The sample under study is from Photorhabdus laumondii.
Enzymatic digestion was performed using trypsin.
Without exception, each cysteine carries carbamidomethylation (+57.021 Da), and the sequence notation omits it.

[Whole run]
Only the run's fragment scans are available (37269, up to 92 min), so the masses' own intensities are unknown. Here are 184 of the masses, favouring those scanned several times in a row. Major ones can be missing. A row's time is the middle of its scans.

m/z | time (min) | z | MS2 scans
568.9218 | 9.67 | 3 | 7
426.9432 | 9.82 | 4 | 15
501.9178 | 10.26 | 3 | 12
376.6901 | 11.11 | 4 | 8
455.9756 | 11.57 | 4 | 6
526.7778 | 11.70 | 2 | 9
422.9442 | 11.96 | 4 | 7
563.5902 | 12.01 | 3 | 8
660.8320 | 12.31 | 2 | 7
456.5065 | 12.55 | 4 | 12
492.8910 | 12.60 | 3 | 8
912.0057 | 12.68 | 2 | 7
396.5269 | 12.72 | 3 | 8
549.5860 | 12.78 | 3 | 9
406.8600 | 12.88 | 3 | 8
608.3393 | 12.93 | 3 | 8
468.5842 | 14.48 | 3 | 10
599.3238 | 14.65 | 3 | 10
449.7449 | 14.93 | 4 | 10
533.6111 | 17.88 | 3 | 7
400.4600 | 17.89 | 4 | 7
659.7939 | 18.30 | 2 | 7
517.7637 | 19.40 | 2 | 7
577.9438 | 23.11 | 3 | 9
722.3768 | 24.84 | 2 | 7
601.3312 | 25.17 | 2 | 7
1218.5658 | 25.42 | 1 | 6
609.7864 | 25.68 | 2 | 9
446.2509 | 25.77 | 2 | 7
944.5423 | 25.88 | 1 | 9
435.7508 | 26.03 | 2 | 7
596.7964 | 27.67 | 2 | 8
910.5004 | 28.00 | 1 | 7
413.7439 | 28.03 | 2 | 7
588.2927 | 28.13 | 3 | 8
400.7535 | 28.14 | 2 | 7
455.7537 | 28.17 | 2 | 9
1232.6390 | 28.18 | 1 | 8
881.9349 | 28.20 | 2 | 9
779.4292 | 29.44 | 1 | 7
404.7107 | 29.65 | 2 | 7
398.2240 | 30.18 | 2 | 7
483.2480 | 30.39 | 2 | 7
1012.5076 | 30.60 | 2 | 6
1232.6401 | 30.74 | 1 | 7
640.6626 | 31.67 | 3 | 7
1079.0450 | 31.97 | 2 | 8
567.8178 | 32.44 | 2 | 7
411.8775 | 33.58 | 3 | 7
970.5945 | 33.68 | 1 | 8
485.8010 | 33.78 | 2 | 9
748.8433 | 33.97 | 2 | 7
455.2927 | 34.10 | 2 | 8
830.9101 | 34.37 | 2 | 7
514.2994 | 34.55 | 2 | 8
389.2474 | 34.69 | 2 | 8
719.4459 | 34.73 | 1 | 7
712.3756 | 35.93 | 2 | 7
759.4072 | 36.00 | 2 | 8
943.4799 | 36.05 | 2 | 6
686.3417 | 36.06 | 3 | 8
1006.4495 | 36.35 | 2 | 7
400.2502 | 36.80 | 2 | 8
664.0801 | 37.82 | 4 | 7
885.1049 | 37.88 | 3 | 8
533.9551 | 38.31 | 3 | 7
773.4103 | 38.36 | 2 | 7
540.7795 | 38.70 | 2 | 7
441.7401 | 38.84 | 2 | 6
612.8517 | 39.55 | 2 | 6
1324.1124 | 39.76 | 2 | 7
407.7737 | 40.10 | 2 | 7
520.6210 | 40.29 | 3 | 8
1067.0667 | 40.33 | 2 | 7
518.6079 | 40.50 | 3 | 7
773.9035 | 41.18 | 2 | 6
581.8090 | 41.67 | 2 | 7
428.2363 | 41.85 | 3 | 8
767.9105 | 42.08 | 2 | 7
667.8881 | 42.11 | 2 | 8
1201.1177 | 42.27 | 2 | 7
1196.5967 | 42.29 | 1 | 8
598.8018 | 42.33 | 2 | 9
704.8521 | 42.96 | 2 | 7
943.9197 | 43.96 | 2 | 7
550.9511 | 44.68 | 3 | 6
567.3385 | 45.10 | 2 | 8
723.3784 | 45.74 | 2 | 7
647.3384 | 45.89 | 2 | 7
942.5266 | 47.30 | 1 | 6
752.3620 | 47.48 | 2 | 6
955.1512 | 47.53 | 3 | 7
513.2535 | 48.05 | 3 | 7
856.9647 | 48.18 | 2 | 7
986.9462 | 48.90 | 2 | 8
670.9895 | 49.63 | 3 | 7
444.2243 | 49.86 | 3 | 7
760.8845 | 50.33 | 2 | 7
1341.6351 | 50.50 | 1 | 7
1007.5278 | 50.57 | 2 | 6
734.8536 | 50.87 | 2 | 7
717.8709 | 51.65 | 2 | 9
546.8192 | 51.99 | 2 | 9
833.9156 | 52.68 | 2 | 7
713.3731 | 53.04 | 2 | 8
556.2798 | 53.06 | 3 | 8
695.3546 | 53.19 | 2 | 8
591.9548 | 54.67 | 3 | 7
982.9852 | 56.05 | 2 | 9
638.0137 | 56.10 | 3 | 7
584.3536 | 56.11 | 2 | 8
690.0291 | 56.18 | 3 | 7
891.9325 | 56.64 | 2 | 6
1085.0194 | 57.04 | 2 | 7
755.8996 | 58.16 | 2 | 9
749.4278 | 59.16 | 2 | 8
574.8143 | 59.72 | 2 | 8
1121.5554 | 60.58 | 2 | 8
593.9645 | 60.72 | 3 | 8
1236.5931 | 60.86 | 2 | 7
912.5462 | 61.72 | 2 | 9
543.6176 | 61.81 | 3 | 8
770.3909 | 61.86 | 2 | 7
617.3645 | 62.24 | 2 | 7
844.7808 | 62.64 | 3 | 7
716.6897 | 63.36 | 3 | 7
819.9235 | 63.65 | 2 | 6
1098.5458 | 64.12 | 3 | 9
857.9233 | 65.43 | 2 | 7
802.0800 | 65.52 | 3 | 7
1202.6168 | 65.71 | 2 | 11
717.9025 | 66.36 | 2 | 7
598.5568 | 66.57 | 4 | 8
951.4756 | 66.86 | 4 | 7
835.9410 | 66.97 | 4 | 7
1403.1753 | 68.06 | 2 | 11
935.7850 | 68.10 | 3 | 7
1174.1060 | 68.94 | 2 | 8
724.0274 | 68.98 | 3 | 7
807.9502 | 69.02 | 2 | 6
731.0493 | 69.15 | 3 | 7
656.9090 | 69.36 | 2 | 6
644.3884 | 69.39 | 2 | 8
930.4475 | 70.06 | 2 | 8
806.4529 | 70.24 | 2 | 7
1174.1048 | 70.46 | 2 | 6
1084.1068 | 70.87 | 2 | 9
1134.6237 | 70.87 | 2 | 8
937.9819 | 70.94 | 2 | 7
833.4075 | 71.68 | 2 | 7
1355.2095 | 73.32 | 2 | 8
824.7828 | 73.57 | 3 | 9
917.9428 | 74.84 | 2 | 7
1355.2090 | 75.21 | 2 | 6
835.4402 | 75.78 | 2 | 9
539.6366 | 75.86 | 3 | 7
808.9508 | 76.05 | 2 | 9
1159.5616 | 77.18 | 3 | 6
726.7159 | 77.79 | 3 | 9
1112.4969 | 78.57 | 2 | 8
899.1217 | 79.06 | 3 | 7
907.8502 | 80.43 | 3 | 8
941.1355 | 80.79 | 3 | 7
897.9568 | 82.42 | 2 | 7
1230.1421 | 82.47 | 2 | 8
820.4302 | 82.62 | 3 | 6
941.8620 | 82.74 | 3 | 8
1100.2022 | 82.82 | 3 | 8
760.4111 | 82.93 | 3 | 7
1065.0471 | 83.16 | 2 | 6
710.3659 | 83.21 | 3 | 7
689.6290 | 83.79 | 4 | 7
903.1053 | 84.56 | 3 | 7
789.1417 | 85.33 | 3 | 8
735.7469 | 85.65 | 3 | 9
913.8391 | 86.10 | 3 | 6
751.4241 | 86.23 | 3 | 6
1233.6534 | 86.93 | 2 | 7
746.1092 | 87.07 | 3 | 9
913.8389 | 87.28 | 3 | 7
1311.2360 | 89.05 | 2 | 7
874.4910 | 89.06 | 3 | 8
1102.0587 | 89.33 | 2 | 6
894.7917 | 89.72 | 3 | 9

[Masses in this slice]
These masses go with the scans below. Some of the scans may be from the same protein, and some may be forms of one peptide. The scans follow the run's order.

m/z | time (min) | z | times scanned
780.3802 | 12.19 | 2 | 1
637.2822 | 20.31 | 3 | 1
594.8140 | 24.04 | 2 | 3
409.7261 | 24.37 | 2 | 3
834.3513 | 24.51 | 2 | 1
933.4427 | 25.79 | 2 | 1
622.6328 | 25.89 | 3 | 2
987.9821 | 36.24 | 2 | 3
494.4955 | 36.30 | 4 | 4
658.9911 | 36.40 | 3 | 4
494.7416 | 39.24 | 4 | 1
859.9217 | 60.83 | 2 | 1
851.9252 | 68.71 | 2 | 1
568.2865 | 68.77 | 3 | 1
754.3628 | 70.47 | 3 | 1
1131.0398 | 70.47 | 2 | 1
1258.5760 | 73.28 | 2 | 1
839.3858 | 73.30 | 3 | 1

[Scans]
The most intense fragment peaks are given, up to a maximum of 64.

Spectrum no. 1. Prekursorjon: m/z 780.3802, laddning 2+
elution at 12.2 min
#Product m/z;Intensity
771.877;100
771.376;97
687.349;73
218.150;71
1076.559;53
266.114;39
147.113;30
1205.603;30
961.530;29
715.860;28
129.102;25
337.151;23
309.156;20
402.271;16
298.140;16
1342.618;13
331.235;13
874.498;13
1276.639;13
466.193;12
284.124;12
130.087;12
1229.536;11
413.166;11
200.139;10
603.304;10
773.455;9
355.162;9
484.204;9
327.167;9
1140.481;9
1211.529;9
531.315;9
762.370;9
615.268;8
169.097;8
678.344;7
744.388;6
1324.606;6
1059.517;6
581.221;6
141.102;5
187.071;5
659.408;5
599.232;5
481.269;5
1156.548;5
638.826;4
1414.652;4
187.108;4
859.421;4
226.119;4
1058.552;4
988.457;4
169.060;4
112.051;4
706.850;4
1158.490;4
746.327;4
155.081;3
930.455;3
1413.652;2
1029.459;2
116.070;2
Suggested sequence: EGPAEDSTNKEAIAK
Posterior probability: 99%
Lower-ranked matches: nothing close
Source protein: Chaperone protein HtpG (htpG, Q7N0P4)
Matched peaks: y1 147.113, y2 218.150, y3 331.235, y4 402.271, y5 531.315, y6 659.408, y7 773.455, y8 874.498, y9 961.530, y9^2 481.269, y10 1076.559, y11 1205.603, y11^2 603.304, y12 1276.639, y12^2 638.826, y13^2 687.349, y14^2 715.860, b2 187.071, b3 284.124, b4 355.162, b5 484.204, b6 599.232, b10 1029.459, b11 1158.490, b12 1229.536, b12^2 615.268, b13 1342.618, b14 1413.652, y1-18 129.102, y1-17 130.087, y2-18 200.139, y10-18 1058.552, y13-18^2 678.344, y14-18^2 706.850, b2-18 169.060, b3-18 266.114, b4-18 337.151, b5-18 466.193, b6-18 581.221, b11-18 1140.481, b12-18 1211.529, b13-18 1324.606, a4 327.167, precursor-18^2 771.376, internal PA-28 141.102, internal GP 155.081, internal PA 169.097, internal GPA 226.119, internal PAE 298.140, internal PAED 413.166, precursor-18^2 isotope 771.877

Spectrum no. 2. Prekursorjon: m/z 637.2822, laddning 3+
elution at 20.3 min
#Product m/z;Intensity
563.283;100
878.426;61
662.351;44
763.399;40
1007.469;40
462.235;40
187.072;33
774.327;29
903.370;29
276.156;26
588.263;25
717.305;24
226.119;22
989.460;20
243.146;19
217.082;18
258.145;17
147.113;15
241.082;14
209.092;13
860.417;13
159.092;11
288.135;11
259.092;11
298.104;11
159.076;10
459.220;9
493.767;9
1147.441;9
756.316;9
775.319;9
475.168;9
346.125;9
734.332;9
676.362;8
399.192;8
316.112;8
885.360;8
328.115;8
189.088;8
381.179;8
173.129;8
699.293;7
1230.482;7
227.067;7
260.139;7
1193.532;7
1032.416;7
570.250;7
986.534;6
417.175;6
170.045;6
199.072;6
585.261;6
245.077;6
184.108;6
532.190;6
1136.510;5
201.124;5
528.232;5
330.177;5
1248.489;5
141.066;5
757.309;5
Suggested sequence: NKSEEEGEEDTVTWEK
Posterior probability: 99%
Lower-ranked matches: nothing close
Source protein: Chaperone protein HtpG (htpG, Q7N0P4)
Matched peaks: y1 147.113, y2 276.156, y3 462.235, y4 563.283, y5 662.351, y6 763.399, y7 878.426, y8 1007.469, y9 1136.510, y10 1193.532, b2 243.146, b3 330.177, b4 459.220, b5 588.263, b6 717.305, b7 774.327, b8 903.370, b9 1032.416, b10 1147.441, b11 1248.489, y2-18 258.145, y7-18 860.417, y8-18 989.460, b2-17 226.119, b5-18 570.250, b6-18 699.293, b7-18 756.316, b8-18 885.360, b11-18 1230.482, internal EG-28 159.076, internal TV-28 173.129, internal EG 187.072, internal SE-28 189.088, internal SE-18 199.072, internal TV 201.124, internal SE 217.082, internal ED-18 227.067, internal EE-18 241.082, internal ED 245.077, internal EE 259.092, internal TW-28 260.139, internal TW 288.135, internal EEG-18 298.104, internal EEG 316.112, internal SEE-18 328.115, internal SEE 346.125, internal TWE 417.175, internal SEEE 475.168, imm. W 159.092, b7-18 isotope 757.309, b7 isotope 775.319

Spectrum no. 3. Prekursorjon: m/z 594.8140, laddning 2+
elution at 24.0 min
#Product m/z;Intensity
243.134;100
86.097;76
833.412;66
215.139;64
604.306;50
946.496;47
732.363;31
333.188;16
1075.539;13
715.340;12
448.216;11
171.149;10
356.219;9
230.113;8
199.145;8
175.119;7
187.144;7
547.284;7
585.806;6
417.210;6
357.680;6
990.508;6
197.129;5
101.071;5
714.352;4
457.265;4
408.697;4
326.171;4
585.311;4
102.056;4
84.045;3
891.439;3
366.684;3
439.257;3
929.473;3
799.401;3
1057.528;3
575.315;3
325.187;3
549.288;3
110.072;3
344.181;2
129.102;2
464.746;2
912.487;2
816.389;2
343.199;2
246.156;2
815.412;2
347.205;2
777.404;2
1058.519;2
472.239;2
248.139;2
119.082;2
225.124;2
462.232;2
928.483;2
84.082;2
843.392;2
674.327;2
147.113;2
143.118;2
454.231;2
Suggested sequence: IEITQGVDSAR
Posterior probability: 90%
Lower-ranked matches: nothing close
Matched peaks: y1 175.119, y2 246.156, y3 333.188, y4 448.216, y5 547.284, y6 604.306, y7 732.363, y7^2 366.684, y8 833.412, y8^2 417.210, y9 946.496, y10 1075.539, b2 243.134, b3 356.219, b4 457.265, y7-18 714.352, y7-17 715.340, y7-18^2 357.680, y8-17 816.389, y8-17^2 408.697, y9-18 928.483, y9-17 929.473, y9-18^2 464.746, y10-18 1057.528, y10-17 1058.519, b2-18 225.124, b4-18 439.257, a2 215.139, precursor-18^2 585.806, internal TQ 230.113, internal ITQ-18 325.187, internal EIT-18 326.171, internal ITQ 343.199, internal EIT 344.181, internal EITQ 472.239, imm. E-18 84.045, imm. L/I 86.097, imm. Q 101.071, imm. E 102.056
Looks chimeric with: VVVNDITETAK [z=2] - y1 147.113, b2 199.145, y5 549.288, y7 777.404, y8 891.439, y9 990.508

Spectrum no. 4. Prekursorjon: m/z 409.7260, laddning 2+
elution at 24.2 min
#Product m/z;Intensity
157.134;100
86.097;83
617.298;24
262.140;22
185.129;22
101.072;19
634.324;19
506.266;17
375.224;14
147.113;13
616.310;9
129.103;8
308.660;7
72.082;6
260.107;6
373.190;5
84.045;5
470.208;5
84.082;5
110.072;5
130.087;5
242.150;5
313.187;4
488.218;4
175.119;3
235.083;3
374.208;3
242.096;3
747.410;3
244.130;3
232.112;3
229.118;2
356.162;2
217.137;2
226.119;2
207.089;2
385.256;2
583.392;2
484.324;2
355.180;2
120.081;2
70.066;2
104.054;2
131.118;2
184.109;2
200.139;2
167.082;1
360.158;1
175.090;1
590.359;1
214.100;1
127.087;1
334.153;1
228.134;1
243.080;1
Suggested sequence: ALQMLDK
Posterior probability: 99%
Lower-ranked matches: nothing close
Source protein: Chaperone protein HtpG (htpG, Q7N0P4)
Matched peaks: y1 147.113, y2 262.140, y3 375.224, y4 506.266, y5 634.324, y6 747.410, y6^2 374.208, b2 185.129, b3 313.187, y1-18 129.103, y1-17 130.087, y2-18 244.130, y5-18 616.310, y5-17 617.298, y5-18^2 308.660, a2 157.134, internal LD 229.118, internal QM-28 232.112, internal LQ 242.150, internal QM 260.107, internal MLD 360.158, internal LQM 373.190, internal QMLD 488.218, imm. Q-17 84.045, imm. K-17 84.082, imm. L/I 86.097, imm. Q 101.072, imm. M 104.054

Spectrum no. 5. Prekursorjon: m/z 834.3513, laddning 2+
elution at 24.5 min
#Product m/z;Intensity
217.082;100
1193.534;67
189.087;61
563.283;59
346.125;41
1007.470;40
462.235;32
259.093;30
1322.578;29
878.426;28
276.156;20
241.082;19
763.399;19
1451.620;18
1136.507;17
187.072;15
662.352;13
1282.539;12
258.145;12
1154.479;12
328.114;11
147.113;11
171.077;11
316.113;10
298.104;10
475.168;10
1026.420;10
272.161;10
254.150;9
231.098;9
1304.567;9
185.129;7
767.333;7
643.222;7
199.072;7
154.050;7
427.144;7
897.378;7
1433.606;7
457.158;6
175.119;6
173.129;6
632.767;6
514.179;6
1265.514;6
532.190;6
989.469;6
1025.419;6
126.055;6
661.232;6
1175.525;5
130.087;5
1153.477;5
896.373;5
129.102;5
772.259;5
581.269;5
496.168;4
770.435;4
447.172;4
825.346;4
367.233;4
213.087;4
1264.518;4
Against scan 2, the neutral mass is about 242.14 Da lighter. Recurring here: scan 2's y3, y4, y5, y6, y7, y8, y9 and y10. Shifted by that mass: scan 2's b4 to 217.082 (b2 here), b5 to 346.125 (b3 here), b6 to 475.168 (b4 here), b7 to 532.190 (b5 here), b8 to 661.232 (b6 here).
Suggested sequence: SEEEGEEDTVTWEK
Posterior probability: 99%
Lower-ranked matches: nothing close
Source protein: Chaperone protein HtpG (htpG, Q7N0P4)
Matched peaks: y1 147.113, y2 276.156, y3 462.235, y4 563.283, y5 662.352, y6 763.399, y7 878.426, y8 1007.470, y9 1136.507, y10 1193.534, y11 1322.578, y12 1451.620, b2 217.082, b3 346.125, b4 475.168, b5 532.190, b6 661.232, y1-18 129.102, y1-17 130.087, y2-18 258.145, y10-18 1175.525, y11-18 1304.567, y12-18 1433.606, b2-18 199.072, b3-18 328.114, b4-18 457.158, b5-18 514.179, b6-18 643.222, b7-18 772.259, a2 189.087, a4 447.172, precursor-18^2 825.346, internal EG 187.072, internal EE-28 231.098, internal EE-18 241.082, internal EE 259.093, internal EEG-18 298.104, internal EEG 316.113

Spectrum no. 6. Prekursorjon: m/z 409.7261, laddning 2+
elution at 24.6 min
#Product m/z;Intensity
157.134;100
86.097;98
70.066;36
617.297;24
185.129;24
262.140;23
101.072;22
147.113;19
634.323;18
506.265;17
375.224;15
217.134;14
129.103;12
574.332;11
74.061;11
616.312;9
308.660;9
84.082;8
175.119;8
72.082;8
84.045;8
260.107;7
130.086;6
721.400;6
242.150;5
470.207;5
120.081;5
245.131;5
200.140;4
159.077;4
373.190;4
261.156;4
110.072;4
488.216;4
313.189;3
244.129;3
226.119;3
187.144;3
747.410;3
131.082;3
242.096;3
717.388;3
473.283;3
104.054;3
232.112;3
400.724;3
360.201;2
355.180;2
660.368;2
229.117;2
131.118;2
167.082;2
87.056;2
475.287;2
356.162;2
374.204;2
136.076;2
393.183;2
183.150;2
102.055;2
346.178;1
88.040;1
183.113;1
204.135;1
The same precursor as scan 4 and at about the same time. The peaks in common include scan 4's b3, y1, y2, y3, y4, y5, y6 and y6^2.
Suggested sequence: ALQMLDK
Posterior probability: 99%
Lower-ranked matches: nothing close
Source protein: Chaperone protein HtpG (htpG, Q7N0P4)
Matched peaks: y1 147.113, y2 262.140, y3 375.224, y4 506.265, y5 634.323, y6 747.410, y6^2 374.204, b2 185.129, b3 313.189, y1-18 129.103, y1-17 130.086, y2-18 244.129, y5-18 616.312, y5-17 617.297, y5-18^2 308.660, a2 157.134, precursor-18^2 400.724, internal ML-28 217.134, internal LD 229.117, internal QM-28 232.112, internal LQ 242.150, internal ML 245.131, internal QM 260.107, internal LQM 373.190, internal QMLD 488.216, imm. Q-17 84.045, imm. K-17 84.082, imm. L/I 86.097, imm. D 88.040, imm. Q 101.072, imm. M 104.054

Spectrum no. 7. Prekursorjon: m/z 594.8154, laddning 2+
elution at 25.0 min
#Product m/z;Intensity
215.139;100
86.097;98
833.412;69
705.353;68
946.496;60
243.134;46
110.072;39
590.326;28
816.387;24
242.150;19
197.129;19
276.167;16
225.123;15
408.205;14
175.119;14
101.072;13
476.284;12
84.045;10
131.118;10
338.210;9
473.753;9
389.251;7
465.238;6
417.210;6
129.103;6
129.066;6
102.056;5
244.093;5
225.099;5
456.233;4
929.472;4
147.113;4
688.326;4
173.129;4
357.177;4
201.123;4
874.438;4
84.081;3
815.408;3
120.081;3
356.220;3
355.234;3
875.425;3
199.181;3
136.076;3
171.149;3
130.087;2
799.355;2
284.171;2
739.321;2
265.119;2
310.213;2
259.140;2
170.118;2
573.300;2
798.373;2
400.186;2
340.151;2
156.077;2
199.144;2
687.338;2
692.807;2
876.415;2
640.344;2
Suggested sequence: EILQDNSITR
Posterior probability: 99%
Lower-ranked matches: nothing close
Source protein: Chaperone protein HtpG (htpG, Q7N0P4)
Matched peaks: y1 175.119, y2 276.167, y3 389.251, y4 476.284, y5 590.326, y6 705.353, y7 833.412, y7^2 417.210, y8 946.496, y8^2 473.753, b2 243.134, b3 356.220, y2-17 259.140, y5-17 573.300, y6-18 687.338, y6-17 688.326, y7-18 815.408, y7-17 816.387, y7-18^2 408.205, y8-17 929.472, y8-17^2 465.238, b2-18 225.123, b3-18 338.210, a1 102.056, a2 215.139, internal SI-28 173.129, internal SI 201.123, internal LQ 242.150, internal QD 244.093, internal ILQ 355.234, internal LQD 357.177, imm. E-18 84.045, imm. L/I 86.097, imm. Q 101.072

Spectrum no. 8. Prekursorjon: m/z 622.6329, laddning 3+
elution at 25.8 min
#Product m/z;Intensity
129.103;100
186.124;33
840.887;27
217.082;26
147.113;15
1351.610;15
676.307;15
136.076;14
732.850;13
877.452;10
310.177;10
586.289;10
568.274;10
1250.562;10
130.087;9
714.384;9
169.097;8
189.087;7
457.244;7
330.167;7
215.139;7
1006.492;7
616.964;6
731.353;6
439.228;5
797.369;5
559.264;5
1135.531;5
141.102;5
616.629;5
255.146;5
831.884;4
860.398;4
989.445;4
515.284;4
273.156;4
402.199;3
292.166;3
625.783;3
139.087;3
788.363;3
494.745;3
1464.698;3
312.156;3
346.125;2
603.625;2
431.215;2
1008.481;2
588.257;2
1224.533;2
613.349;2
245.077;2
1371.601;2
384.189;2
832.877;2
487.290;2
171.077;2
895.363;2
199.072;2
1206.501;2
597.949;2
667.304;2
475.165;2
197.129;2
Suggested sequence: GKSEITDEEYKEFYK
Posterior probability: 99%
Lower-ranked matches: nothing close
Source protein: Chaperone protein HtpG (htpG, Q7N0P4)
Matched peaks: y1 147.113, y2 310.177, y3 457.244, y4 586.289, y5 714.384, y6 877.452, y6^2 439.228, y7 1006.492, y8 1135.531, y8^2 568.274, y9 1250.562, y9^2 625.783, y10 1351.610, y10^2 676.307, y11 1464.698, y11^2 732.850, y12^2 797.369, y13^2 840.887, y14^3 603.625, b2 186.124, b3 273.156, b4 402.199, b5 515.284, b7 731.353, b8 860.398, b9 989.445, y1-18 129.103, y1-17 130.087, y2-18 292.166, y7-18^2 494.745, y8-18^2 559.264, y10-18^2 667.304, y12-18^2 788.363, y13-18^2 831.884, b2-17 169.097, b3-18 255.146, b4-18 384.189, a5 487.290, precursor-18^3 616.629, precursor-17^3 616.964, internal SE-28 189.087, internal IT-18 197.129, internal SE-18 199.072, internal IT 215.139, internal SE 217.082, internal DE 245.077, internal SEI-18 312.156, internal SEI 330.167, internal TDE 346.125, internal SEIT 431.215, internal TDEE 475.165, imm. Y 136.076

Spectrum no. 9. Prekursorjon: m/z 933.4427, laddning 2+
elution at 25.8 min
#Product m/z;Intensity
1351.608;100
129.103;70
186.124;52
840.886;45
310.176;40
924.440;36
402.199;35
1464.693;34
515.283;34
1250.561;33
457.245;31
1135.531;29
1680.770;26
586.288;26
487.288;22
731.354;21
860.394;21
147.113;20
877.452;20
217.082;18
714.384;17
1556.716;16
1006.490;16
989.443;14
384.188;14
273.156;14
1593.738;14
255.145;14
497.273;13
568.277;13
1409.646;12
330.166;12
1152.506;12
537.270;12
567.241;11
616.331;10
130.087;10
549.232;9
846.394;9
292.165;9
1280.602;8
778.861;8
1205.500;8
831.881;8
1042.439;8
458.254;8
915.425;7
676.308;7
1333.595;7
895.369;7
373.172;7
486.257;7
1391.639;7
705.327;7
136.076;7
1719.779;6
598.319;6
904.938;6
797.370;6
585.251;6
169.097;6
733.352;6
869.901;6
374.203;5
The same neutral mass as scan 8, at another charge and at about the same time. Recurring here: that scan's y7, y8, y9, y10, y10^2, y11, y12^2 and y13^2.
Suggested sequence: GKSEITDEEYKEFYK
Posterior probability: 99%
Lower-ranked matches: nothing close
Source protein: Chaperone protein HtpG (htpG, Q7N0P4)
Matched peaks: y1 147.113, y2 310.176, y3 457.245, y4 586.288, y5 714.384, y6 877.452, y7 1006.490, y8 1135.531, y9 1250.561, y10 1351.608, y10^2 676.308, y11 1464.693, y12 1593.738, y12^2 797.370, y13 1680.770, y13^2 840.886, y14^2 904.938, b2 186.124, b3 273.156, b4 402.199, b5 515.283, b6 616.331, b7 731.354, b8 860.394, b9 989.443, b10 1152.506, b11 1280.602, b12 1409.646, b12^2 705.327, b13 1556.716, b13^2 778.861, b14 1719.779, y1-18 129.103, y1-17 130.087, y2-18 292.165, y4-18 568.277, y10-18 1333.595, y13-18^2 831.881, b2-17 169.097, b3-18 255.145, b4-18 384.188, b5-18 497.273, b6-18 598.319, b12-18 1391.639, a4 374.203, a5 487.288, precursor-18^2 924.440, internal SE 217.082, internal SEI 330.166, imm. Y 136.076, y3 isotope 458.254

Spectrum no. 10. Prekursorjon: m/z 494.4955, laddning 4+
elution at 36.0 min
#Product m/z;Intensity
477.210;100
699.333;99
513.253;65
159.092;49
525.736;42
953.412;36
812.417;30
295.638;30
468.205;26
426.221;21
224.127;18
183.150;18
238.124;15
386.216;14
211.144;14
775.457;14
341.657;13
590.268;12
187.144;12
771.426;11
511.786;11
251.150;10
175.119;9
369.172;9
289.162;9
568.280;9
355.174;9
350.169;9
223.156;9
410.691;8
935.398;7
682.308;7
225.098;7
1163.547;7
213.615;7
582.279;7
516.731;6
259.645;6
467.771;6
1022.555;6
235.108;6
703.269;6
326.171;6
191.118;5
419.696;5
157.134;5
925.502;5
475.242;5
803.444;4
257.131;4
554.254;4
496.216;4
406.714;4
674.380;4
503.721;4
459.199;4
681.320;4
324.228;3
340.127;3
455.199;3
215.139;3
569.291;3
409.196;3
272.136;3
Suggested sequence: HISHDFTDPLIWSHNR
Posterior probability: 99%
Lower-ranked matches: nothing close
Source protein: Chaperone protein HtpG (htpG, Q7N0P4)
Matched peaks: y1 175.119, y2 289.162, y3 426.221, y3^2 213.615, y4 513.253, y4^2 257.131, y5 699.333, y5^2 350.169, y6 812.417, y6^2 406.714, y7 925.502, y8 1022.555, y8^2 511.786, y9^2 569.291, b2 251.150, b4 475.242, b4^2 238.124, b5 590.268, b5^2 295.638, b6^2 369.172, b7^2 419.696, b8 953.412, b8^2 477.210, b9^2 525.736, b10 1163.547, b10^2 582.279, y2-17 272.136, y3-17 409.196, y5-18 681.320, y5-17 682.308, y5-17^2 341.657, b7-18^2 410.691, b8-18 935.398, b8-18^2 468.205, b9-18^2 516.731, a2 223.156, internal PL-28 183.150, internal PL 211.144, internal SH 225.098, internal PLI 324.228, internal DPL 326.171, internal SHD 340.127, imm. W 159.092

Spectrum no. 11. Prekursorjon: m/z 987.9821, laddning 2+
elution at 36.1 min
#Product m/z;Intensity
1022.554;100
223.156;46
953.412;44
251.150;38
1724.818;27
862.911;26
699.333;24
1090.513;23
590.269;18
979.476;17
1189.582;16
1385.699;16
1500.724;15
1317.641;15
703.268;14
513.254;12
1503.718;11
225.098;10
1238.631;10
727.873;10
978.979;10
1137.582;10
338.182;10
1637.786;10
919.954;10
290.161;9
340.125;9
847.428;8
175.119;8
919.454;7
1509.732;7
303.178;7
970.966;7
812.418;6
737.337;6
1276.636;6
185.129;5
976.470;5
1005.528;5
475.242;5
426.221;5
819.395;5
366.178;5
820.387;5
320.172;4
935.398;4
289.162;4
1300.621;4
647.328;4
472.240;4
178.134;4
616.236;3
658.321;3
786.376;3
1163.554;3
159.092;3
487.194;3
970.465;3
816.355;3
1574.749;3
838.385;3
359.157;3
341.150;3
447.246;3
The same neutral mass as scan 10, at another charge and at about the same time. Recurring here: that scan's b10, y1, y2, y3, y4, y5, y6 and y8.
Suggested sequence: HISHDFTDPLIWSHNR
Posterior probability: 99%
Lower-ranked matches: nothing close
Source protein: Chaperone protein HtpG (htpG, Q7N0P4)
Matched peaks: y1 175.119, y2 289.162, y3 426.221, y4 513.254, y5 699.333, y6 812.418, y8 1022.554, y9 1137.582, y10 1238.631, y11 1385.699, y12 1500.724, y13 1637.786, y13^2 819.395, y14 1724.818, y14^2 862.911, y15^2 919.454, b2 251.150, b3 338.182, b4 475.242, b5 590.269, b6 737.337, b7 838.385, b8 953.412, b10 1163.554, b11 1276.636, y8-17 1005.528, b3-18 320.172, b8-18 935.398, a2 223.156, a4 447.246, precursor-18^2 978.979, precursor-17^2 979.476, internal SH 225.098, internal SHD 340.125, internal SHDF 487.194, imm. W 159.092, y15^2 isotope 919.954
Looks chimeric with: IAESAWQVNESTENIGAR [z=2] - b2 185.129, y3 303.178, b5 472.240, b6 658.321, b7 786.376, y8 847.428, y9 976.470, y10 1090.513, y11 1189.582, y12 1317.641, y13 1503.718, y14 1574.749

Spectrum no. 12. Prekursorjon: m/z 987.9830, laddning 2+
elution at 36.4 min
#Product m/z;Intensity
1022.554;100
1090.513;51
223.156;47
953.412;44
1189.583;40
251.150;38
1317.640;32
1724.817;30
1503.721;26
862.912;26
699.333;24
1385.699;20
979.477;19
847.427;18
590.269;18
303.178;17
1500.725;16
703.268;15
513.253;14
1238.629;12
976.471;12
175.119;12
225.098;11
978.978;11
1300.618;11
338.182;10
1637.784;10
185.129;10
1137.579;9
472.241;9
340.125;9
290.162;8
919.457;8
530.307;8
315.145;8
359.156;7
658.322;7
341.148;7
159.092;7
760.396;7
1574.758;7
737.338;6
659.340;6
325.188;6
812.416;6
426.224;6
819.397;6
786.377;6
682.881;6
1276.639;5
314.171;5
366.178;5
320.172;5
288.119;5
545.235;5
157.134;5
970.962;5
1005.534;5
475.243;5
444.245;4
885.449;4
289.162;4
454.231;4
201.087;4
Same neutral mass as scan 10, at another charge and at about the same time. Shared peaks include scan 10's b8, y1, y2, y3, y4, y5, y6 and y8.
Suggested sequence: HISHDFTDPLIWSHNR
Posterior probability: 99%
Lower-ranked matches: nothing close
Source protein: Chaperone protein HtpG (htpG, Q7N0P4)
Matched peaks: y1 175.119, y2 289.162, y3 426.224, y4 513.253, y5 699.333, y6 812.416, y8 1022.554, y9 1137.579, y10 1238.629, y11 1385.699, y12 1500.725, y13 1637.784, y13^2 819.397, y14 1724.817, y14^2 862.912, y15^2 919.457, b2 251.150, b3 338.182, b4 475.243, b5 590.269, b6 737.338, b8 953.412, b11 1276.639, y8-17 1005.534, b3-18 320.172, a2 223.156, precursor-18^2 978.978, precursor-17^2 979.477, internal SH 225.098, internal SHD 340.125, imm. W 159.092
Looks chimeric with: IAESAWQVNESTENIGAR [z=2] - b2 185.129, y3 303.178, b3 314.171, b5 472.241, y5 530.307, b6 658.322, y6 659.340, y7 760.396, b7 786.377, y8 847.427, b8 885.449, y9 976.471, y10 1090.513, y11 1189.583, y12 1317.640, y13 1503.721, y14 1574.758

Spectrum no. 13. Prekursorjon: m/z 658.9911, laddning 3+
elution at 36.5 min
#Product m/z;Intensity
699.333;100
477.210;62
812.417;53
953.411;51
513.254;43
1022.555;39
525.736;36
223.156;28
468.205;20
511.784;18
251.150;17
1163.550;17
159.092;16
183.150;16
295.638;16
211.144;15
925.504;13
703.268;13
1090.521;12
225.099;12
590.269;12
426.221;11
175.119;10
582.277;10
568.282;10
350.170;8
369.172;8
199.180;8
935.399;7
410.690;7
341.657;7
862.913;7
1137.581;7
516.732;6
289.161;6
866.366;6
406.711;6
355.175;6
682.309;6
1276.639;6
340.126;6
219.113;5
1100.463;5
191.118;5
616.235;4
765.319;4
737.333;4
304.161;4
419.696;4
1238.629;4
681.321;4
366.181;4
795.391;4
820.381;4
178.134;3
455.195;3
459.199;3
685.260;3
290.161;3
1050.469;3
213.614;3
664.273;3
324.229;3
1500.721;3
Same neutral mass as scan 12, in a different charge state and at about the same time. The peaks in common include scan 12's y4, y5, y6, y8, y9, y10, y12 and y14^2.
Suggested sequence: HISHDFTDPLIWSHNR
Posterior probability: 99%
Lower-ranked matches: nothing close
Source protein: Chaperone protein HtpG (htpG, Q7N0P4)
Matched peaks: y1 175.119, y2 289.161, y3 426.221, y3^2 213.614, y4 513.254, y5 699.333, y5^2 350.170, y6 812.417, y6^2 406.711, y7 925.504, y8 1022.555, y8^2 511.784, y9 1137.581, y10 1238.629, y12 1500.721, y14^2 862.913, b2 251.150, b5 590.269, b5^2 295.638, b6 737.333, b6^2 369.172, b7^2 419.696, b8 953.411, b8^2 477.210, b9 1050.469, b9^2 525.736, b10 1163.550, b10^2 582.277, b11 1276.639, y5-18 681.321, y5-17 682.309, y5-17^2 341.657, y6-17 795.391, b7-18 820.381, b7-18^2 410.690, b8-18 935.399, b8-18^2 468.205, b9-18^2 516.732, a2 223.156, internal PL-28 183.150, internal PL 211.144, internal SH 225.099, internal PLI 324.229, internal SHD 340.126, imm. W 159.092

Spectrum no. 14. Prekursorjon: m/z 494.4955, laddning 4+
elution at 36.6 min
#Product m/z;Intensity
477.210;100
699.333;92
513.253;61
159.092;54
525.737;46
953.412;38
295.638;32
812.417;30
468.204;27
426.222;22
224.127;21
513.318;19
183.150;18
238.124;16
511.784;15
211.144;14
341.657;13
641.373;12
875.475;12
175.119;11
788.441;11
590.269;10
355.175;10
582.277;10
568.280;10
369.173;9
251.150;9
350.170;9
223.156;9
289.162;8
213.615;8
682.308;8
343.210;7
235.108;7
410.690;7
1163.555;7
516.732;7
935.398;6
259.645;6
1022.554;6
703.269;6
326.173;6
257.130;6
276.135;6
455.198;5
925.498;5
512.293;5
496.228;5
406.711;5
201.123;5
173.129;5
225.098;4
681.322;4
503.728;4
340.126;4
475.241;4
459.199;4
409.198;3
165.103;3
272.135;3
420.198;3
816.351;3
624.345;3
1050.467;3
Same precursor as scan 10. Shared peaks include that scan's y4^2, y5, y5^2, y6, y6^2, y7, y8 and y8^2.
Suggested sequence: HISHDFTDPLIWSHNR
Posterior probability: 99%
Lower-ranked matches: nothing close
Source protein: Chaperone protein HtpG (htpG, Q7N0P4)
Matched peaks: y1 175.119, y2 289.162, y3 426.222, y3^2 213.615, y4 513.253, y4^2 257.130, y5 699.333, y5^2 350.170, y6 812.417, y6^2 406.711, y7 925.498, y8 1022.554, y8^2 511.784, b2 251.150, b4 475.241, b4^2 238.124, b5 590.269, b5^2 295.638, b6^2 369.173, b8 953.412, b8^2 477.210, b9 1050.467, b9^2 525.737, b10 1163.555, b10^2 582.277, y2-17 272.135, y3-17 409.198, y4-17 496.228, y5-18 681.322, y5-17 682.308, y5-17^2 341.657, b7-18^2 410.690, b8-18 935.398, b8-18^2 468.204, b9-18^2 516.732, a2 223.156, internal IS-28 173.129, internal PL-28 183.150, internal IS 201.123, internal PL 211.144, internal SH 225.098, internal DPL 326.173, internal SHD 340.126, imm. W 159.092, y8^2 isotope 512.293

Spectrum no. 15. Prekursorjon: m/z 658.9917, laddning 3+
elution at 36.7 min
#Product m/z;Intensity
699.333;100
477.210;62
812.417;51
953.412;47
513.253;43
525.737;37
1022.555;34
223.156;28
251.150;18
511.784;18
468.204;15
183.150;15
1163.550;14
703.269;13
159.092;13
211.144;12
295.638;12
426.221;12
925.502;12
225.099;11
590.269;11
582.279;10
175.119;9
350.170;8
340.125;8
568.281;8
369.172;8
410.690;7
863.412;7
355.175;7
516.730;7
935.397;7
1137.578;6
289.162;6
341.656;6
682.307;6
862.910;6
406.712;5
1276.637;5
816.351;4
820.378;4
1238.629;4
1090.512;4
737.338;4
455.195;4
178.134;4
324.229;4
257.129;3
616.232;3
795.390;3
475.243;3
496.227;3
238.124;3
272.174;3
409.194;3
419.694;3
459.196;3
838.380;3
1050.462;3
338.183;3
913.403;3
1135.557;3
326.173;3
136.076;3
The same neutral mass as scan 10, in a different charge state. The peaks in common include that scan's y4^2, y5, y5^2, y6, y6^2, y7, y8 and y8^2.
Suggested sequence: HISHDFTDPLIWSHNR
Posterior probability: 99%
Lower-ranked matches: nothing close
Source protein: Chaperone protein HtpG (htpG, Q7N0P4)
Matched peaks: y1 175.119, y2 289.162, y3 426.221, y4 513.253, y4^2 257.129, y5 699.333, y5^2 350.170, y6 812.417, y6^2 406.712, y7 925.502, y8 1022.555, y8^2 511.784, y9 1137.578, y10 1238.629, y14^2 862.910, b2 251.150, b3 338.183, b4 475.243, b4^2 238.124, b5 590.269, b5^2 295.638, b6 737.338, b6^2 369.172, b7 838.380, b7^2 419.694, b8 953.412, b8^2 477.210, b9 1050.462, b9^2 525.737, b10 1163.550, b10^2 582.279, b11 1276.637, y3-17 409.194, y4-17 496.227, y5-17 682.307, y5-17^2 341.656, y6-17 795.390, b7-18 820.378, b7-18^2 410.690, b8-18 935.397, b8-18^2 468.204, b9-18^2 516.730, a2 223.156, a10 1135.557, internal PL-28 183.150, internal PL 211.144, internal SH 225.099, internal PLI 324.229, internal DPL 326.173, internal SHD 340.125, imm. W 159.092, y14^2 isotope 863.412

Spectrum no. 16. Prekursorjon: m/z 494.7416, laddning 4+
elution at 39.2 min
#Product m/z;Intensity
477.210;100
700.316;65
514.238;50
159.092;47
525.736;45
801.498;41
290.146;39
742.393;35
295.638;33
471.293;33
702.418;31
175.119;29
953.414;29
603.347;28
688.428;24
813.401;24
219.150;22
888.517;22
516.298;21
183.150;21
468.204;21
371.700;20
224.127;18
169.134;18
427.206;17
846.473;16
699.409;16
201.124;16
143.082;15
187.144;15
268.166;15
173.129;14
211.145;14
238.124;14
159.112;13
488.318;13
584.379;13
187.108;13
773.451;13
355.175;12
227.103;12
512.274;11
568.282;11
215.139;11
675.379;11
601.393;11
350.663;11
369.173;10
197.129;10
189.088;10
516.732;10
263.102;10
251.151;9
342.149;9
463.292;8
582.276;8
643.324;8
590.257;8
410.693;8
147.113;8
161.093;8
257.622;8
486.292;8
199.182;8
Relative to scan 15, the neutral mass is about 0.98 Da heavier. Shared peaks include that scan's b4^2, b5^2, b6^2, b8, b8^2, b9^2, b10^2 and y1. Shifted by that mass, divided by the ion's charge: scan 15's y2 to 290.146, y3 to 427.206, y4 to 514.238, y4^2 to 257.622, y5 to 700.316.
Suggested sequence: HISHDFTDPLIWSHN[Deamidated]R
Posterior probability: 99%
Lower-ranked matches: nothing close
Source protein: Chaperone protein HtpG (htpG, Q7N0P4)
Matched peaks: y1 175.119, y2 290.146, y3 427.206, y4 514.238, y4^2 257.622, y5 700.316, y5^2 350.663, y6 813.401, y8^2 512.274, b2 251.151, b4^2 238.124, b5^2 295.638, b6^2 369.173, b8 953.414, b8^2 477.210, b9^2 525.736, b10^2 582.276, y5-17^2 342.149, b7-18^2 410.693, b8-18^2 468.204, b9-18^2 516.732, internal IS-28 173.129, internal PL-28 183.150, internal IS 201.124, internal PL 211.145, internal DF 263.102, imm. W 159.092

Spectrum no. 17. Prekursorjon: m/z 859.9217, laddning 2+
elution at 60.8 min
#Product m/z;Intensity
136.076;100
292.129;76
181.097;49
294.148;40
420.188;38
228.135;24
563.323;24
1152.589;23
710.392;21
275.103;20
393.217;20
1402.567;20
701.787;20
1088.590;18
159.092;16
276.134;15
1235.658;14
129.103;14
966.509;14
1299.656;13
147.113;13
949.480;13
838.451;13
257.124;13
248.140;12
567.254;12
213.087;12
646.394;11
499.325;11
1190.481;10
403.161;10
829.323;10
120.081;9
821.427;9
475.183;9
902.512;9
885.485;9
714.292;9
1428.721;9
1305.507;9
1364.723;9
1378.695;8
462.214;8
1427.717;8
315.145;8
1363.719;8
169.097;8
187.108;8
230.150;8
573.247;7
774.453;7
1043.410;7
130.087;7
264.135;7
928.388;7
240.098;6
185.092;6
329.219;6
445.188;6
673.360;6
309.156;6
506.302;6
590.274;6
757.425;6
Suggested sequence: YQQFWQQFGLVM[Oxidation]K
Posterior probability: 99%
Lower-ranked matches: nothing close
Source protein: Chaperone protein HtpG (htpG, Q7N0P4)
Matched peaks: y1 147.113, y2 294.148, y3 393.217, y4 506.302, y5 563.323, y6 710.392, y7 838.451, y8 966.509, y9 1152.589, y10 1299.656, y11 1427.717, b2 292.129, b3 420.188, b4 567.254, y1-18 129.103, y1-17 130.087, y2-64 230.150, y2-18 276.134, y3-64 329.219, y5-64 499.325, y6-64 646.394, y7-64 774.453, y7-17 821.427, y8-64 902.512, y8-17 949.480, y9-64 1088.590, y10-64 1235.658, y11-64 1363.719, b2-17 275.103, b3-17 403.161, a2 264.135, internal QQ 257.124, internal WQ 315.145, internal QFW 462.214, internal QQFW 590.274, imm. F 120.081, imm. Y 136.076, imm. W 159.092, y11-64 isotope 1364.723, y11 isotope 1428.721

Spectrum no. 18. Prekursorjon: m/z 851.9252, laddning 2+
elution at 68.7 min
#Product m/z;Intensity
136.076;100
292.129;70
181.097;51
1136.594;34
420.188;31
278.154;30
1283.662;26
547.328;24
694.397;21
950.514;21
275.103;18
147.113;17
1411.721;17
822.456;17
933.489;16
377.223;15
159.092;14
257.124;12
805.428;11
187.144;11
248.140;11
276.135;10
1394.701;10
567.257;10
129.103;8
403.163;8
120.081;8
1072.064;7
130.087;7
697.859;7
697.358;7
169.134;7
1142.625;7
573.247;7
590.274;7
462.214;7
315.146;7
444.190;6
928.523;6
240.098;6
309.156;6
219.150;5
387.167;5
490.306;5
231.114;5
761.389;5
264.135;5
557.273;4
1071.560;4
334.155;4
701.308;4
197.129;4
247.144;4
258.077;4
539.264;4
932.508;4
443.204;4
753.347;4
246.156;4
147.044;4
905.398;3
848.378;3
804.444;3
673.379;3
Relative to scan 17, this peptide measures about 15.99 Da lighter. The peaks in common include scan 17's b2, b3, b4 and y1. Shifted by that mass: that scan's y2 to 278.154, y3 to 377.223, y4 to 490.306, y5 to 547.328, y6 to 694.397.
Suggested sequence: YQQFWQQFGLVMK
Posterior probability: 99%
Lower-ranked matches: nothing close
Source protein: Chaperone protein HtpG (htpG, Q7N0P4)
Matched peaks: y1 147.113, y2 278.154, y3 377.223, y4 490.306, y5 547.328, y6 694.397, y7 822.456, y8 950.514, y9 1136.594, y10 1283.662, y11 1411.721, b2 292.129, b3 420.188, b4 567.257, y1-18 129.103, y1-17 130.087, y7-17 805.428, y8-17 933.489, y11-17 1394.701, b2-17 275.103, b3-17 403.163, a2 264.135, a4 539.264, internal VM 231.114, internal QF-28 248.140, internal QQ 257.124, internal QF 276.135, internal WQ 315.146, internal FW 334.155, internal WQQ 443.204, internal QFW 462.214, internal QQFW 590.274, imm. F 120.081, imm. Y 136.076, imm. W 159.092

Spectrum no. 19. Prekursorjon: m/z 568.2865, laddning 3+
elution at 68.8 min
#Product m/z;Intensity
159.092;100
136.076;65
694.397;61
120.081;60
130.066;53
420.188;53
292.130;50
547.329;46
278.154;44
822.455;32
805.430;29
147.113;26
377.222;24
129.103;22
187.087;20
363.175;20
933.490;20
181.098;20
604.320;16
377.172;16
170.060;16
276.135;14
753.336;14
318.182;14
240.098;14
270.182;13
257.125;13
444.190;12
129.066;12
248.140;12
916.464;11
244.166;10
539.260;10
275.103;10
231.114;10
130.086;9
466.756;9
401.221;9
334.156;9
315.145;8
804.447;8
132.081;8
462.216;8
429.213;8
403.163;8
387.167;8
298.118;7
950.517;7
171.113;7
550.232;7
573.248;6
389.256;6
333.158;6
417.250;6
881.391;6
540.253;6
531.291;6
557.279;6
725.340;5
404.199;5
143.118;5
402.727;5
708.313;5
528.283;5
Same neutral mass as scan 18, at another charge and at about the same time. The peaks in common include that scan's b3, y1, y2, y3, y5, y6, y7 and y8.
Suggested sequence: YQQFWQQFGLVMK
Posterior probability: 99%
Lower-ranked matches: nothing close
Source protein: Chaperone protein HtpG (htpG, Q7N0P4)
Matched peaks: y1 147.113, y2 278.154, y3 377.222, y5 547.329, y6 694.397, y7 822.455, y8 950.517, b2 292.130, b3 420.188, b5 753.336, b6 881.391, y1-18 129.103, y1-17 130.086, y7-17 805.430, y8-17 933.490, b2-17 275.103, b3-17 403.163, b4-17 550.232, a5 725.340, internal GL-28 143.118, internal GL 171.113, internal VM 231.114, internal QF-28 248.140, internal QQ 257.125, internal GLV 270.182, internal QF 276.135, internal WQ 315.145, internal FGL 318.182, internal QFG 333.158, internal FW 334.156, internal GLVM 401.221, internal QQF 404.199, internal FGLV 417.250, internal QFW 462.216, imm. F 120.081, imm. Y 136.076, imm. W 159.092

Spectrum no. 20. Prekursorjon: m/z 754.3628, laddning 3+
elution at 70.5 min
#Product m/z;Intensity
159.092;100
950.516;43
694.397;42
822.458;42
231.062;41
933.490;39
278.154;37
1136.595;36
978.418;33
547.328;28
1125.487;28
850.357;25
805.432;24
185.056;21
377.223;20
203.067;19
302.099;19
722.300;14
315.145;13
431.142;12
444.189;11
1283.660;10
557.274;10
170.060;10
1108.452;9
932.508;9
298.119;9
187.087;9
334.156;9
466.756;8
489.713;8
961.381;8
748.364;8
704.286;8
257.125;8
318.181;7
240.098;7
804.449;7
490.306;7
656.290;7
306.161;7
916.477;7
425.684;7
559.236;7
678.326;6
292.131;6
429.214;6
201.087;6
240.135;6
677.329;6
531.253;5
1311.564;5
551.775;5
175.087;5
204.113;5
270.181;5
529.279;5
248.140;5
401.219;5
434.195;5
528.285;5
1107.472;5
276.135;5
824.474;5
Compared with scan 19, the neutral mass is about 558.23 Da heavier. Recurring here: scan 19's y2, y3, y5, y6, y7 and y8. Shifted by that mass: that scan's b2 to 850.357 (b7 here), b3 to 978.418 (b8 here), b5 to 1311.564 (b10 here).
Suggested sequence: DDAEKYQQFWQQFGLVMK
Posterior probability: 99%
Lower-ranked matches: nothing close
Source protein: Chaperone protein HtpG (htpG, Q7N0P4)
Matched peaks: y2 278.154, y3 377.223, y4 490.306, y5 547.328, y6 694.397, y7 822.458, y8 950.516, y9 1136.595, y10 1283.660, b2 231.062, b3 302.099, b4 431.142, b5 559.236, b6 722.300, b7 850.357, b7^2 425.684, b8 978.418, b8^2 489.713, b9 1125.487, b10 1311.564, b10^2 656.290, y7-17 805.432, y8-17 933.490, b6-18 704.286, b9-18 1107.472, b9-17 1108.452, a2 203.067, precursor-18^3 748.364, internal AE 201.087, internal QF-28 248.140, internal QQ 257.125, internal GLV 270.181, internal QF 276.135, internal YQ 292.131, internal FW-28 306.161, internal WQ 315.145, internal FGL 318.181, internal FW 334.156, internal GLVM 401.219, imm. W 159.092

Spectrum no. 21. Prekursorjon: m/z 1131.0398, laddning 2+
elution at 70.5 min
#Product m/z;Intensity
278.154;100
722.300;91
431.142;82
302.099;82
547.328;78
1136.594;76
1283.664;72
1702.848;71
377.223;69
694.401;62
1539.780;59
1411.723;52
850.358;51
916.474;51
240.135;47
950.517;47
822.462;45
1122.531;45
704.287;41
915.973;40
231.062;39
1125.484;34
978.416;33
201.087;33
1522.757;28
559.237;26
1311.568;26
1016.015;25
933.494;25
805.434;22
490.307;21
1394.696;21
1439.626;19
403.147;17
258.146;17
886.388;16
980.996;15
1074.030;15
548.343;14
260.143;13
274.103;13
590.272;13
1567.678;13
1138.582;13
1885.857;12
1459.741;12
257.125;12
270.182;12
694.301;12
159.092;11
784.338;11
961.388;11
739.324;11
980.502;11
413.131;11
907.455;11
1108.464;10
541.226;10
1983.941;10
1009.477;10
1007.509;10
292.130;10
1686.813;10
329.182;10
The same neutral mass as scan 20, in a different charge state and at about the same time. Shared peaks include scan 20's y3, y4, y5, y6, y7, y8, y9 and y10.
Suggested sequence: DDAEKYQQFWQQFGLVMK
Posterior probability: 99%
Lower-ranked matches: nothing close
Source protein: Chaperone protein HtpG (htpG, Q7N0P4)
Matched peaks: y2 278.154, y3 377.223, y4 490.307, y5 547.328, y6 694.401, y7 822.462, y8 950.517, y9 1136.594, y10 1283.664, y11 1411.723, y12 1539.780, y13 1702.848, y14^2 915.973, y15^2 980.502, y16^2 1016.015, b2 231.062, b3 302.099, b4 431.142, b5 559.237, b6 722.300, b7 850.358, b8 978.416, b9 1125.484, b10 1311.568, b11 1439.626, b12 1567.678, b12^2 784.338, b14^2 886.388, b16 1983.941, y2-18 260.143, y7-17 805.434, y8-17 933.494, y11-17 1394.696, y12-17 1522.757, y14-17^2 907.455, y16-17^2 1007.509, b4-18 413.131, b5-18 541.226, b6-18 704.287, b8-17 961.388, b9-17 1108.464, a3 274.103, a4 403.147, a6 694.301, precursor-17^2 1122.531, internal AE 201.087, internal EK-18 240.135, internal QQ 257.125, internal EK 258.146, internal GLV 270.182, internal YQ 292.130, internal AEK 329.182, internal QQFW 590.272, imm. W 159.092, y14^2 isotope 916.474, y15^2 isotope 980.996

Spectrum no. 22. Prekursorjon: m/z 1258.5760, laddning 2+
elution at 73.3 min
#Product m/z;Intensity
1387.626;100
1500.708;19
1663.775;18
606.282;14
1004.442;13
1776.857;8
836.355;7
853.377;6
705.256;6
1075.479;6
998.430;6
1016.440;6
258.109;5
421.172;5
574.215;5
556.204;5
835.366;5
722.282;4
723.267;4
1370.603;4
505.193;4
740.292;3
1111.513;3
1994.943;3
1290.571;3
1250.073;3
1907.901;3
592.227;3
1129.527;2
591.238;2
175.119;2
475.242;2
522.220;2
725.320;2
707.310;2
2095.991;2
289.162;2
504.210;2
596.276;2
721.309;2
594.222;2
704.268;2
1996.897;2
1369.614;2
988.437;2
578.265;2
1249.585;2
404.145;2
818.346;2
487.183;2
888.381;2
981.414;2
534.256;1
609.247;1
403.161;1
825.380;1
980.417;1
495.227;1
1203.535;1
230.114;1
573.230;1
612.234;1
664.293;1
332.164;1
Suggested sequence: QEYTSMLYIPSQAPWDMWNR
Posterior probability: 99%
Lower-ranked matches: nothing close
Source protein: Chaperone protein HtpG (htpG, Q7N0P4)
Matched peaks: y1 175.119, y2 289.162, y3 475.242, y4 606.282, y5 721.309, y7 1004.442, y8 1075.479, y9 1203.535, y10 1290.571, y11 1387.626, y12 1500.708, y13 1663.775, y14 1776.857, y15 1907.901, y16 1994.943, y17 2095.991, b2 258.109, b3 421.172, b4 522.220, b5 609.247, b6 740.292, b7 853.377, b8 1016.440, b9 1129.527, y11-18 1369.614, y11-17 1370.603, b3-18 403.161, b3-17 404.145, b4-18 504.210, b4-17 505.193, b5-18 591.238, b5-17 592.227, b6-18 722.282, b6-17 723.267, b7-18 835.366, b7-17 836.355, b8-18 998.430, b9-18 1111.513, a2 230.114, a7 825.380, a8 988.437, internal SML 332.164, internal SMLY 495.227

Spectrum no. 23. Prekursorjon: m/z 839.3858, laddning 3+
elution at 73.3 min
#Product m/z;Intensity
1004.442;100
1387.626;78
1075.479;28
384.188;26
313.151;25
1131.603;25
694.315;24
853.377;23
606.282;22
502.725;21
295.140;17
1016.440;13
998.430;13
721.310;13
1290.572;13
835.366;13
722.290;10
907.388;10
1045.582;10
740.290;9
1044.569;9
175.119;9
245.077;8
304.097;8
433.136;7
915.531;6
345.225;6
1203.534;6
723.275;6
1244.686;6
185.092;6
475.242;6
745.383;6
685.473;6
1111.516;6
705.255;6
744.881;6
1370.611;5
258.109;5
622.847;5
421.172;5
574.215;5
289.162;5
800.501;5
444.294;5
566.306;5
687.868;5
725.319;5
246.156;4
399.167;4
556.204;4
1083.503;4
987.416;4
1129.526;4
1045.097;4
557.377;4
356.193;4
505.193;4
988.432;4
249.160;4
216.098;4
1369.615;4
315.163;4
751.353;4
The same neutral mass as scan 22, at another charge and at about the same time. The peaks in common include scan 22's y3, y4, y5, y7, y8, y9, y10 and y11.
Suggested sequence: QEYTSMLYIPSQAPWDMWNR
Posterior probability: 99%
Lower-ranked matches: nothing close
Source protein: Chaperone protein HtpG (htpG, Q7N0P4)
Matched peaks: y1 175.119, y2 289.162, y3 475.242, y4 606.282, y5 721.310, y6 907.388, y7 1004.442, y7^2 502.725, y8 1075.479, y9 1203.534, y10 1290.572, y11 1387.626, y11^2 694.315, b2 258.109, b3 421.172, b6 740.290, b7 853.377, b8 1016.440, b9 1129.526, y7-17 987.416, y11-18 1369.615, b4-17 505.193, b7-18 835.366, b8-18 998.430, b9-18 1111.516, a8 988.432, internal PS 185.092, internal SQ 216.098, internal PSQ-18 295.140, internal PSQ 313.151, internal PSQA 384.188, internal PWD 399.167, y11-18 isotope 1370.611

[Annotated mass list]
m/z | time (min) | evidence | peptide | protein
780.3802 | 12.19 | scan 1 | EGPAEDSTNKEAIAK | htpG
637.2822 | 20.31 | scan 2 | NKSEEEGEEDTVTWEK | htpG
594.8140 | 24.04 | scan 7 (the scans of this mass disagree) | EILQDNSITR | htpG
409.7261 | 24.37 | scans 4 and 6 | ALQMLDK | htpG
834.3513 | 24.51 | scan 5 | SEEEGEEDTVTWEK | htpG
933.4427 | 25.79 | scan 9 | GKSEITDEEYKEFYK | htpG
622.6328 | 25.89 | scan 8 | GKSEITDEEYKEFYK | htpG
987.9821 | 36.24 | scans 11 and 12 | HISHDFTDPLIWSHNR | htpG
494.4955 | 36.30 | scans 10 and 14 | HISHDFTDPLIWSHNR | htpG
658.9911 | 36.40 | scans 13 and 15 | HISHDFTDPLIWSHNR | htpG
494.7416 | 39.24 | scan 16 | HISHDFTDPLIWSHN[Deamidated]R | htpG
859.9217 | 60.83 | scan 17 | YQQFWQQFGLVM[Oxidation]K | htpG
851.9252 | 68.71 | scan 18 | YQQFWQQFGLVMK | htpG
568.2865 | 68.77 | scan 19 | YQQFWQQFGLVMK | htpG
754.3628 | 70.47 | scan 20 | DDAEKYQQFWQQFGLVMK | htpG
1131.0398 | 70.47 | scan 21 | DDAEKYQQFWQQFGLVMK | htpG
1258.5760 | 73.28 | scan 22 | QEYTSMLYIPSQAPWDMWNR | htpG
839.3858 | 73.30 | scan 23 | QEYTSMLYIPSQAPWDMWNR | htpG

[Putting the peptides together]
- Scans 1, 2, 4, 5, 6, 7, 8, 9, 10, 11, 12, 13, 14, 15, 16, 17, 18, 19, 20, 21, 22 and 23: 10 peptides of Chaperone protein HtpG (htpG, Q7N0P4). These scans cover residues 214-229, 240-270, 275-294, 340-349, 359-365 and 369-401 of its 630 residues.